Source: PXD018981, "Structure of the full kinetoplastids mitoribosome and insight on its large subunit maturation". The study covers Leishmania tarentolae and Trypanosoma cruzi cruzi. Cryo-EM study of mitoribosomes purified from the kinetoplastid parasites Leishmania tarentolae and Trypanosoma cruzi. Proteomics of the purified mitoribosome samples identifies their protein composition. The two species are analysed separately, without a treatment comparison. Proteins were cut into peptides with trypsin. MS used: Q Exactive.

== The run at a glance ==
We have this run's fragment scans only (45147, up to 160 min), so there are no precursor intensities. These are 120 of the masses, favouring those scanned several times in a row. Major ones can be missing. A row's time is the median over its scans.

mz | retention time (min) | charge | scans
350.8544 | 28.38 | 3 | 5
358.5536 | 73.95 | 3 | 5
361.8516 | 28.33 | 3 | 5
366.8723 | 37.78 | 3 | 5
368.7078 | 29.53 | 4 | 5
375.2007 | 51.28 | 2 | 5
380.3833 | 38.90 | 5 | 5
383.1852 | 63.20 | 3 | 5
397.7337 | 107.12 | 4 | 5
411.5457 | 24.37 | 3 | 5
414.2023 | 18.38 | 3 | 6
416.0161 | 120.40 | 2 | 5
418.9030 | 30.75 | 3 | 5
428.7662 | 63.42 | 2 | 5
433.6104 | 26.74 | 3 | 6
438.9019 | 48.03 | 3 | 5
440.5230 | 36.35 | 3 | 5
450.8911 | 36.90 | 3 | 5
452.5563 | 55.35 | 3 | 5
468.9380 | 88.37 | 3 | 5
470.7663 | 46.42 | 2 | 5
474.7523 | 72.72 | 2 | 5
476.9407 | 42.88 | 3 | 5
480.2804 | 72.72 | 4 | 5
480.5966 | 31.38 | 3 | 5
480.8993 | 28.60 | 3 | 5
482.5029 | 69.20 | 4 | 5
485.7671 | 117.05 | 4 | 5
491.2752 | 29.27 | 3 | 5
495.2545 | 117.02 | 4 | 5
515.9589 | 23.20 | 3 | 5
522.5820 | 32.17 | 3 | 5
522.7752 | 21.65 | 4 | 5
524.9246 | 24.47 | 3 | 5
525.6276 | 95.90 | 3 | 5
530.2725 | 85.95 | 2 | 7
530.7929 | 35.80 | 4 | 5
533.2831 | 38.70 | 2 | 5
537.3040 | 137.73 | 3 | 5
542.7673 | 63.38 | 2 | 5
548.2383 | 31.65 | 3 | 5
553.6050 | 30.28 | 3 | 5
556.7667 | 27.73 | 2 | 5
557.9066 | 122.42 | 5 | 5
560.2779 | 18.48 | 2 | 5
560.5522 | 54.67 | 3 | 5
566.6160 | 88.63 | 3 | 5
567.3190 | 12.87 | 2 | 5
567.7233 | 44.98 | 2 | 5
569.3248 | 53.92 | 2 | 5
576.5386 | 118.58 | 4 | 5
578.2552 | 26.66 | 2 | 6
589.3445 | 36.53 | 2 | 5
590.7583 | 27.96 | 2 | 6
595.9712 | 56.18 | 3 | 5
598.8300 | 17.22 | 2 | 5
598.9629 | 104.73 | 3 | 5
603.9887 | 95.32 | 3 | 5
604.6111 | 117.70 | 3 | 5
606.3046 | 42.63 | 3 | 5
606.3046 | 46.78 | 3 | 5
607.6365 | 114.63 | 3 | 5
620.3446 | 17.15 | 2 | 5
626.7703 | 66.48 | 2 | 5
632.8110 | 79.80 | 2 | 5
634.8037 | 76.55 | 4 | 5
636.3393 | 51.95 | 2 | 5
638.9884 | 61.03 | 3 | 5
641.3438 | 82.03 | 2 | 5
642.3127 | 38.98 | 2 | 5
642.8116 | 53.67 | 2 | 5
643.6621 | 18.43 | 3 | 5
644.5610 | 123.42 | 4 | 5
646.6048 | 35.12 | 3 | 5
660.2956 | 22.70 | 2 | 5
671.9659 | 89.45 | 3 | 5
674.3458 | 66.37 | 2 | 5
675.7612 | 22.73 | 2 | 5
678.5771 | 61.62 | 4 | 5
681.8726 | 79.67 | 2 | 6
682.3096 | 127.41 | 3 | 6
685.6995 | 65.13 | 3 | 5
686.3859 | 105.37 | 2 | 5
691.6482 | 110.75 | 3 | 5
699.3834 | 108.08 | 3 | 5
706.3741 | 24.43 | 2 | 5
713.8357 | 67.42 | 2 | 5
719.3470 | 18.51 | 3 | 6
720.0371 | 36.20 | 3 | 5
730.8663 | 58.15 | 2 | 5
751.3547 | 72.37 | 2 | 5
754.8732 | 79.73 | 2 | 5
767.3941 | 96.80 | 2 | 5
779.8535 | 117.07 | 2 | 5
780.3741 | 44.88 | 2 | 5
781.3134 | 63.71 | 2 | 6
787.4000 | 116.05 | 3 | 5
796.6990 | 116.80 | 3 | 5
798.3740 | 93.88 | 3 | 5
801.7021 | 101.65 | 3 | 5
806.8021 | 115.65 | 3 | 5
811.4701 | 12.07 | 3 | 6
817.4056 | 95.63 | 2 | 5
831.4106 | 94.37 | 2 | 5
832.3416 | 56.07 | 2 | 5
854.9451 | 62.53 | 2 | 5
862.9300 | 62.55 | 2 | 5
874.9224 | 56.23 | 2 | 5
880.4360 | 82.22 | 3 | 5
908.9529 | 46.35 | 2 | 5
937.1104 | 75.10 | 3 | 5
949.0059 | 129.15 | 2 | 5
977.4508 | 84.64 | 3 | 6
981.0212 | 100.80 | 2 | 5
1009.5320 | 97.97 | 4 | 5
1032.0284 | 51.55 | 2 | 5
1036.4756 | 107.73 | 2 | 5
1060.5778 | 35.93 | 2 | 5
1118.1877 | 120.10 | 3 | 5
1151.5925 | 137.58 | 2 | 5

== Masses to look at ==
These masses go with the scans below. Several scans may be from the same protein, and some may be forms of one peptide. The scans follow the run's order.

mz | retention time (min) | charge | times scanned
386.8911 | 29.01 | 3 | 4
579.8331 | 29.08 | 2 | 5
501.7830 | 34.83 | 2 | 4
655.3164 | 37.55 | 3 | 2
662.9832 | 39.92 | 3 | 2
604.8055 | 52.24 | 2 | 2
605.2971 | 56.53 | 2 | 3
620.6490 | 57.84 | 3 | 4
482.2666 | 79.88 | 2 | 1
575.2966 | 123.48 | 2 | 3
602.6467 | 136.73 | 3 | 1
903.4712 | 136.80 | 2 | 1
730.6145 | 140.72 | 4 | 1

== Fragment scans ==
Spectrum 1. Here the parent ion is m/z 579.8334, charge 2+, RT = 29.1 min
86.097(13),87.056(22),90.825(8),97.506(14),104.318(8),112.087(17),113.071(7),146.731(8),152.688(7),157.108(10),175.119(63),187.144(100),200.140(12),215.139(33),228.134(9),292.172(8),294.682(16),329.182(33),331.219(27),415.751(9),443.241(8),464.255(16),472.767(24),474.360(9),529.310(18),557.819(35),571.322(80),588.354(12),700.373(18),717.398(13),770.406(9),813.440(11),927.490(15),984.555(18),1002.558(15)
Sequences that fit:
* TLNIEKERR | 99%
Protein: Uncharacterized protein (C3747_313g18, A0A2V2V8G6, Trypanosoma cruzi)
Fragment ions: y1 at 175.119 | y2 at 331.219 | y4 at 588.354 | y4^2 at 294.682 | y5 at 717.398 | y6^2 at 415.751 | y7^2 at 472.767 | y8^2 at 529.310 | b2 at 215.139 | b3 at 329.182 | b8 at 984.555 | y1-H2O at 157.108 | y3-NH3 at 443.241 | y5-NH3 at 700.373 | y7-NH3 at 927.490 | y7-NH3^2 at 464.255 | a2 at 187.144 | precursor-NH3^2 at 571.322 | int LN-CO at 200.140 | int LN at 228.134 | immonium L/I at 86.097 | immonium N at 87.056 | immonium R-NH3 at 112.087

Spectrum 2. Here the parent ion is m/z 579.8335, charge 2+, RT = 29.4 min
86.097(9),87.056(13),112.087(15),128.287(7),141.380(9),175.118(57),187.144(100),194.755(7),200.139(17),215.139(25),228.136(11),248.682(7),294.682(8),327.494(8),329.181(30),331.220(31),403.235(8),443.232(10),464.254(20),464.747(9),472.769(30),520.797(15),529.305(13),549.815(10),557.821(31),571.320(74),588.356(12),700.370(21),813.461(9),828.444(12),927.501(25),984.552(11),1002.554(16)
The same precursor as scan 1 and at about the same time. The peaks in common include scan 1's b3, b8, y1, y2, y4, y4^2, y7^2 and y8^2.
Sequences that fit:
* TLNIEKERR | 99%
Protein: Uncharacterized protein (C3747_313g18, A0A2V2V8G6, Trypanosoma cruzi)
Fragment ions: y1 at 175.118 | y2 at 331.220 | y4 at 588.356 | y4^2 at 294.682 | y7^2 at 472.769 | y8^2 at 529.305 | b2 at 215.139 | b3 at 329.181 | b7 at 828.444 | b8 at 984.552 | y3-NH3 at 443.232 | y5-NH3 at 700.370 | y6-NH3 at 813.461 | y7-NH3 at 927.501 | y7-NH3^2 at 464.254 | y8-NH3^2 at 520.797 | a2 at 187.144 | int LN-CO at 200.139 | int LN at 228.136 | immonium L/I at 86.097 | immonium N at 87.056 | immonium R-NH3 at 112.087

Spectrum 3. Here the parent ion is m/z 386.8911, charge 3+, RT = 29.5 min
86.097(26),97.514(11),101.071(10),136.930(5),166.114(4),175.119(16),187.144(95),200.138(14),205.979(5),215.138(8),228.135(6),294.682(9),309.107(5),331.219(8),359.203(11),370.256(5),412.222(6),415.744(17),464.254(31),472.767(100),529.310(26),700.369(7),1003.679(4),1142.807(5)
Same neutral mass as scan 1, at another charge and at about the same time. Recurring here: scan 1's b2, y1, y2, y4^2, y6^2, y7^2 and y8^2.
Sequences that fit:
* TLNIEKERR | 99%
Protein: Uncharacterized protein (C3747_313g18, A0A2V2V8G6, Trypanosoma cruzi)
Fragment ions: y1 at 175.119 | y2 at 331.219 | y2^2 at 166.114 | y4^2 at 294.682 | y5^2 at 359.203 | y6^2 at 415.744 | y7^2 at 472.767 | y8^2 at 529.310 | b2 at 215.138 | y5-NH3 at 700.369 | y7-NH3^2 at 464.254 | a2 at 187.144 | int LN-CO at 200.138 | int LN at 228.135 | immonium L/I at 86.097

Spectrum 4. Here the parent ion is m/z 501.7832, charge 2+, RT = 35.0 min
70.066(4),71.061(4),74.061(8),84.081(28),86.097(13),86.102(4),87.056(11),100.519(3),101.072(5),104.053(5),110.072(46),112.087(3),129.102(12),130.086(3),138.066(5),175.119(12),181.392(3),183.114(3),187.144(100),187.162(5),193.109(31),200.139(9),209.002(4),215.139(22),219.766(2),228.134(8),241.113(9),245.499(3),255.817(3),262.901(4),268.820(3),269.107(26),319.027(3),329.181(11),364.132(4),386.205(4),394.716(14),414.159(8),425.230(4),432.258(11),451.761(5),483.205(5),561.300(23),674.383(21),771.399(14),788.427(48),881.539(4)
Against scan 3, the neutral mass is about 156.10 Da lighter. Recurring here: scan 3's b2 and y1. Shifted by that mass, divided by the ion's charge: that scan's y7^2 to 394.716 (y6^2 here).
Sequences that fit:
* TLNIEKER | 99%
Protein: Uncharacterized protein (C3747_313g18, A0A2V2V8G6, Trypanosoma cruzi)
Fragment ions: y1 at 175.119 | y3 at 432.258 | y4 at 561.300 | y5 at 674.383 | y6 at 788.427 | y6^2 at 394.716 | b2 at 215.139 | b3 at 329.181 | y6-NH3 at 771.399 | y6-NH3^2 at 386.205 | a1 at 74.061 | a2 at 187.144 | int LN-CO at 200.139 | int LN at 228.134 | immonium K-NH3 at 84.081 | immonium L/I at 86.097 | immonium N at 87.056 | immonium R-NH3 at 112.087

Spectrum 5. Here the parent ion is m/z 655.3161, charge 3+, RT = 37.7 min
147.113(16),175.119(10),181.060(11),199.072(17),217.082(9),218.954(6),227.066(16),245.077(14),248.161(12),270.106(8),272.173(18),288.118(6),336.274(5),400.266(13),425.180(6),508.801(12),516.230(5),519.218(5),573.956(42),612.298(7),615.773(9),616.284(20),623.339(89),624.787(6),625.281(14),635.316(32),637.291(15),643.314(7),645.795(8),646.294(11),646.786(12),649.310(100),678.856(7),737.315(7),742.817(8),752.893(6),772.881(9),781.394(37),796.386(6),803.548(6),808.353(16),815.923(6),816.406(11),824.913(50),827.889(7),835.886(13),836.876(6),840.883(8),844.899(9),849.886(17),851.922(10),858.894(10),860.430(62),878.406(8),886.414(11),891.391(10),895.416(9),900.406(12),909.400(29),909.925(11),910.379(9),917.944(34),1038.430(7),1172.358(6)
Sequences that fit:
* EDASGMNNERRGQGLTTK | 99%
Protein: Uncharacterized protein (C3747_313g18, A0A2V2V8G6, Trypanosoma cruzi)
Fragment ions: y1 at 147.113 | y2 at 248.161 | y9^2 at 508.801 | y13^2 at 752.893 | y14^2 at 781.394 | y15^2 at 824.913 | y16^2 at 860.430 | y16^3 at 573.956 | y17^2 at 917.944 | y17^3 at 612.298 | b2 at 245.077 | b16^2 at 858.894 | y12-NH3^2 at 678.856 | y14-NH3^2 at 772.881 | y15-NH3^2 at 816.406 | y16-NH3^2 at 851.922 | b2-H2O at 227.066 | b14-H2O^2 at 742.817 | b16-H2O^2 at 849.886 | b17-H2O^2 at 900.406 | a2 at 217.082 | a3 at 288.118 | precursor-H2O^3 at 649.310

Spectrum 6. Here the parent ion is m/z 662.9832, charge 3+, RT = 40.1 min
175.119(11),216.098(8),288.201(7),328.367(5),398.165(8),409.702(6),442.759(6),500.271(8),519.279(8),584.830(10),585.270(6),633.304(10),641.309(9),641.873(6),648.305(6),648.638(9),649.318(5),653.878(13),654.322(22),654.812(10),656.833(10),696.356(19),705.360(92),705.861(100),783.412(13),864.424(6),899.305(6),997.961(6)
Sequences that fit: unidentified

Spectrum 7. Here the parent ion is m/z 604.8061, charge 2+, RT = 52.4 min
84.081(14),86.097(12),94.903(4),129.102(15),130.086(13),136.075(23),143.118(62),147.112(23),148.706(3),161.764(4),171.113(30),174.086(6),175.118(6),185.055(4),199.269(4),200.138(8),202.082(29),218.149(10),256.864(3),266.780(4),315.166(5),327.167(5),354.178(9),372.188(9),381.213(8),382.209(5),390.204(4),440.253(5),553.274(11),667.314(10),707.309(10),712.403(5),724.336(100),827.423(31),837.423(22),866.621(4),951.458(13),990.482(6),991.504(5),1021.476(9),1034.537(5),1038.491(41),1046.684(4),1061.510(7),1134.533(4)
Sequences that fit:
* AVSNIGNYNTR | 99%
Protein: Uncharacterized protein (C3747_313g18, A0A2V2V8G6, Trypanosoma cruzi)
Fragment ions: y1 at 175.118 | y3 at 390.204 | y4 at 553.274 | y5 at 667.314 | y6 at 724.336 | y7 at 837.423 | y8 at 951.458 | y9 at 1038.491 | b2 at 171.113 | b4 at 372.188 | y6-NH3 at 707.309 | y9-NH3 at 1021.476 | b4-H2O at 354.178 | a2 at 143.118 | int SN-CO at 174.086 | int SN at 202.082 | int SNI at 315.166 | immonium L/I at 86.097 | immonium Y at 136.075

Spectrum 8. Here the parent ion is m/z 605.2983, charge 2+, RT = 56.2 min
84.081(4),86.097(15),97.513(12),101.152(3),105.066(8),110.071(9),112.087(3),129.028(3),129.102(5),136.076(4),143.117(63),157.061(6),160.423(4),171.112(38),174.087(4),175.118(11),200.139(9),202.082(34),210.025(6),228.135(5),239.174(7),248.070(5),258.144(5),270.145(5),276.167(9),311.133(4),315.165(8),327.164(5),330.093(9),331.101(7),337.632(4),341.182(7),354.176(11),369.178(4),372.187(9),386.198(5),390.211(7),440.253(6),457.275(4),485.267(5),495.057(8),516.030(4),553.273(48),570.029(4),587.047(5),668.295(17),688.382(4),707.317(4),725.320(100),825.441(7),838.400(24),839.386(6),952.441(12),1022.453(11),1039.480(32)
Compared with scan 7, this peptide measures about 0.98 Da heavier. Shared peaks include scan 7's b2, b4, y1, y3 and y4. Shifted by that mass: that scan's y5 to 668.295, y6 to 725.320, y7 to 838.400, y8 to 952.441, y9 to 1039.480.
Sequences that fit:
* AVSNIGN[Deamidated]YNTR | 99%
Protein: Uncharacterized protein (C3747_313g18, A0A2V2V8G6, Trypanosoma cruzi)
Fragment ions: y1 at 175.118 | y2 at 276.167 | y3 at 390.211 | y4 at 553.273 | y5 at 668.295 | y6 at 725.320 | y7 at 838.400 | y8 at 952.441 | y9 at 1039.480 | b2 at 171.112 | b3 at 258.144 | b4 at 372.187 | b5 at 485.267 | y6-H2O at 707.317 | y9-NH3 at 1022.453 | b4-H2O at 354.176 | a2 at 143.117 | a5 at 457.275 | int SN-CO at 174.087 | int NI-CO at 200.139 | int SN at 202.082 | int NI at 228.135 | int SNI at 315.165 | immonium L/I at 86.097 | immonium R-NH3 at 112.087 | immonium Y at 136.076

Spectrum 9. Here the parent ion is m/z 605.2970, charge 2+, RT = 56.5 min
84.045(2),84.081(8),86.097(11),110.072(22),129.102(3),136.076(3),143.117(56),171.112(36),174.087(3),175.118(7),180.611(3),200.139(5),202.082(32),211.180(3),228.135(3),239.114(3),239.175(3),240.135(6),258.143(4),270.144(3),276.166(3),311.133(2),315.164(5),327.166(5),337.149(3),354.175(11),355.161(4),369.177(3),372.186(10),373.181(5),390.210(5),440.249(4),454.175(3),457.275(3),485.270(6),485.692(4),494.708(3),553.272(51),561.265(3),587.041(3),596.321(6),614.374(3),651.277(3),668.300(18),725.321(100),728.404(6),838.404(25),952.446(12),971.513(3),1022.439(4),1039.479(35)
Same precursor as scan 8 and at about the same time. The peaks in common include that scan's y2, y3, y4, y5, y6, y7, y8 and y9.
Sequences that fit:
* AVSNIGN[Deamidated]YNTR | 99%
Protein: Uncharacterized protein (C3747_313g18, A0A2V2V8G6, Trypanosoma cruzi)
Fragment ions: y1 at 175.118 | y2 at 276.166 | y3 at 390.210 | y4 at 553.272 | y5 at 668.300 | y6 at 725.321 | y7 at 838.404 | y8 at 952.446 | y9 at 1039.479 | b2 at 171.112 | b3 at 258.143 | b4 at 372.186 | b5 at 485.270 | y3-NH3 at 373.181 | y5-NH3 at 651.277 | y10-NH3^2 at 561.265 | b3-H2O at 240.135 | b4-H2O at 354.175 | b4-NH3 at 355.161 | a2 at 143.117 | a5 at 457.275 | int SN-CO at 174.087 | int NI-CO at 200.139 | int SN at 202.082 | int NI at 228.135 | int SNI at 315.164 | immonium L/I at 86.097 | immonium Y at 136.076

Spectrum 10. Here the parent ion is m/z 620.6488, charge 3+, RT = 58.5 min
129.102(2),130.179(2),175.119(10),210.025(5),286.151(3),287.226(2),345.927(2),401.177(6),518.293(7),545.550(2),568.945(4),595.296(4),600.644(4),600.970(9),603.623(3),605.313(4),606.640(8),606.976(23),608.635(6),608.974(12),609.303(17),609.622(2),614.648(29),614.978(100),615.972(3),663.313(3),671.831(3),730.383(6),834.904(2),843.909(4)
Sequences that fit: unknown

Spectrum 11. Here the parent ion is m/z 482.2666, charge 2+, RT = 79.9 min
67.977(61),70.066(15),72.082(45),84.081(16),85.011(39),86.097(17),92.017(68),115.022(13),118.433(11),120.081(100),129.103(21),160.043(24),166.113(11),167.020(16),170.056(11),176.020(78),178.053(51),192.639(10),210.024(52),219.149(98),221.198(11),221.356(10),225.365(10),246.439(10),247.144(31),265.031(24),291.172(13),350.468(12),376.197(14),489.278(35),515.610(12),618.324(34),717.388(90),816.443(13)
Sequences that fit:
* FVVELNSR | 99%
Protein: AAA+ ATPase domain-containing protein (C3747_28g268, A0A2V2X4N1, Trypanosoma cruzi)
Fragment ions: y3 at 376.197 | y4 at 489.278 | y5 at 618.324 | y6 at 717.388 | y7 at 816.443 | b2 at 247.144 | a2 at 219.149 | immonium V at 72.082 | immonium L/I at 86.097 | immonium F at 120.081

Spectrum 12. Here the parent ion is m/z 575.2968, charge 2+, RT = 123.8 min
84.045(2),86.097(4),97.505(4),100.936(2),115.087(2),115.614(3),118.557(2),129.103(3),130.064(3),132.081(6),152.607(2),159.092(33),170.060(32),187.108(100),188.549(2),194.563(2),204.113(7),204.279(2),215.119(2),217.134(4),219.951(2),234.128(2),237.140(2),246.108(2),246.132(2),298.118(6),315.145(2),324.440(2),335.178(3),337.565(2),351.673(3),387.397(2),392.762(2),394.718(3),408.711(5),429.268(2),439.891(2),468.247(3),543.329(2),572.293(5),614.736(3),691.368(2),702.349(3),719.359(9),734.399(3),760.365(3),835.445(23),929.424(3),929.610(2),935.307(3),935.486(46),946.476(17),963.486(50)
Sequences that fit:
* WQTRFPFPA | 99%
Protein: Uncharacterized protein (C3747_313g18, A0A2V2V8G6, Trypanosoma cruzi)
Fragment ions: y2 at 187.108 | y6 at 734.399 | y7 at 835.445 | b2 at 315.145 | b4 at 572.293 | b5 at 719.359 | b6^2 at 408.711 | b7 at 963.486 | y8-NH3 at 946.476 | b2-NH3 at 298.118 | b5-NH3^2 at 351.673 | a5 at 691.368 | a7 at 935.486 | immonium Q-NH3 at 84.045 | immonium W at 159.092

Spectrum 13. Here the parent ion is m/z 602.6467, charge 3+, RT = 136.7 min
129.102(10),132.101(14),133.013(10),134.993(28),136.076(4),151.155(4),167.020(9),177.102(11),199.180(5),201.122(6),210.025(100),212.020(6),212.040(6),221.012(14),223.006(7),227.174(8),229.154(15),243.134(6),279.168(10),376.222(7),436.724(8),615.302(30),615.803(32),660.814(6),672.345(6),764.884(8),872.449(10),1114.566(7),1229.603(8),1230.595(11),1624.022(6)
Sequences that fit:
* KRTDEELLEDLQGFI | 90%
Protein: AAA+ ATPase domain-containing protein (C3747_28g268, A0A2V2X4N1, Trypanosoma cruzi)
Fragment ions: y1 at 132.101 | y2 at 279.168 | b7 at 872.449 | b7^2 at 436.724 | b9 at 1114.566 | b10 at 1229.603 | b10^2 at 615.302 | b10^2 iso1 at 615.803

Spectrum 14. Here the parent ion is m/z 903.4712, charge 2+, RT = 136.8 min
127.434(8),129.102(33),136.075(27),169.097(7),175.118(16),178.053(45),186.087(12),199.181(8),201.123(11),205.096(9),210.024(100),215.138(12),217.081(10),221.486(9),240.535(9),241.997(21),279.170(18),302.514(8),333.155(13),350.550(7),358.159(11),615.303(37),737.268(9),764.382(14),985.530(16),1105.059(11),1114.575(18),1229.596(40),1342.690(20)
The same neutral mass as scan 13, at another charge and at about the same time. The peaks in common include scan 13's b9, b10, b10^2 and y2.
Sequences that fit:
* KRTDEELLEDLQGFI | 90%
Protein: AAA+ ATPase domain-containing protein (C3747_28g268, A0A2V2X4N1, Trypanosoma cruzi)
Fragment ions: y2 at 279.170 | b8 at 985.530 | b9 at 1114.575 | b10 at 1229.596 | b10^2 at 615.303 | b11 at 1342.690 | b13^2 at 764.382 | int QGF at 333.155 | int LED at 358.159

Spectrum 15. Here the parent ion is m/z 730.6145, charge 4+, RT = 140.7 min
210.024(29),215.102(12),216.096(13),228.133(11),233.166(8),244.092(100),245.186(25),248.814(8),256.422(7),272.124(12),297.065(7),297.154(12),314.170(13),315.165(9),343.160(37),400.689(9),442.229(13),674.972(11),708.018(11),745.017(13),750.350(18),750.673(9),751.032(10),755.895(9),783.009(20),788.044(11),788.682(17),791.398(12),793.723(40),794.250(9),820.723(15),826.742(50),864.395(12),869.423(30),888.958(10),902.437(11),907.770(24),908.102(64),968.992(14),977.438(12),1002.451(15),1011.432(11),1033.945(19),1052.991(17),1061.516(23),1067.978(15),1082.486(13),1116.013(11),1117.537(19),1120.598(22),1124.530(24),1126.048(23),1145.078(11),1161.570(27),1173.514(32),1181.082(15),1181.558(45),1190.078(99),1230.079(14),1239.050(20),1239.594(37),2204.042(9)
Sequences that fit: unassigned

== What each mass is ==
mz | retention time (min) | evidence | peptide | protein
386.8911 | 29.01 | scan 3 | TLNIEKERR | Uncharacterized protein (A0A2V2V8G6)
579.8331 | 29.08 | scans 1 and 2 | TLNIEKERR | Uncharacterized protein (A0A2V2V8G6)
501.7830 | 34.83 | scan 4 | TLNIEKER | Uncharacterized protein (A0A2V2V8G6)
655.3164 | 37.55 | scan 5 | EDASGMNNERRGQGLTTK | Uncharacterized protein (A0A2V2V8G6)
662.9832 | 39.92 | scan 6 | unlabelled | -
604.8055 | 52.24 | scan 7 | AVSNIGNYNTR | Uncharacterized protein (A0A2V2V8G6)
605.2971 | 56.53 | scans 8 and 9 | AVSNIGN[Deamidated]YNTR | Uncharacterized protein (A0A2V2V8G6)
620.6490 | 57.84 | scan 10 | unlabelled | -
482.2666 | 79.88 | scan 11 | FVVELNSR | AAA+ ATPase domain-containing protein (A0A2V2X4N1)
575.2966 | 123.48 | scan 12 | WQTRFPFPA | Uncharacterized protein (A0A2V2V8G6)
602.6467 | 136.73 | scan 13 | KRTDEELLEDLQGFI | AAA+ ATPase domain-containing protein (A0A2V2X4N1)
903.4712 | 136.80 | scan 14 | KRTDEELLEDLQGFI | AAA+ ATPase domain-containing protein (A0A2V2X4N1)
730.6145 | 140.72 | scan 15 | unlabelled | -

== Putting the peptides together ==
- Scans 1, 2, 3, 4, 5, 7, 8, 9 and 12: 5 peptides of Uncharacterized protein (C3747_313g18, A0A2V2V8G6, Trypanosoma cruzi). These scans cover residues 134-160 and 165-184 of its 184 residues.
- Scans 11, 13 and 14: 2 peptides of AAA+ ATPase domain-containing protein (C3747_28g268, A0A2V2X4N1, Trypanosoma cruzi). These scans cover residues 410-417 and 525-539 of its 539 residues.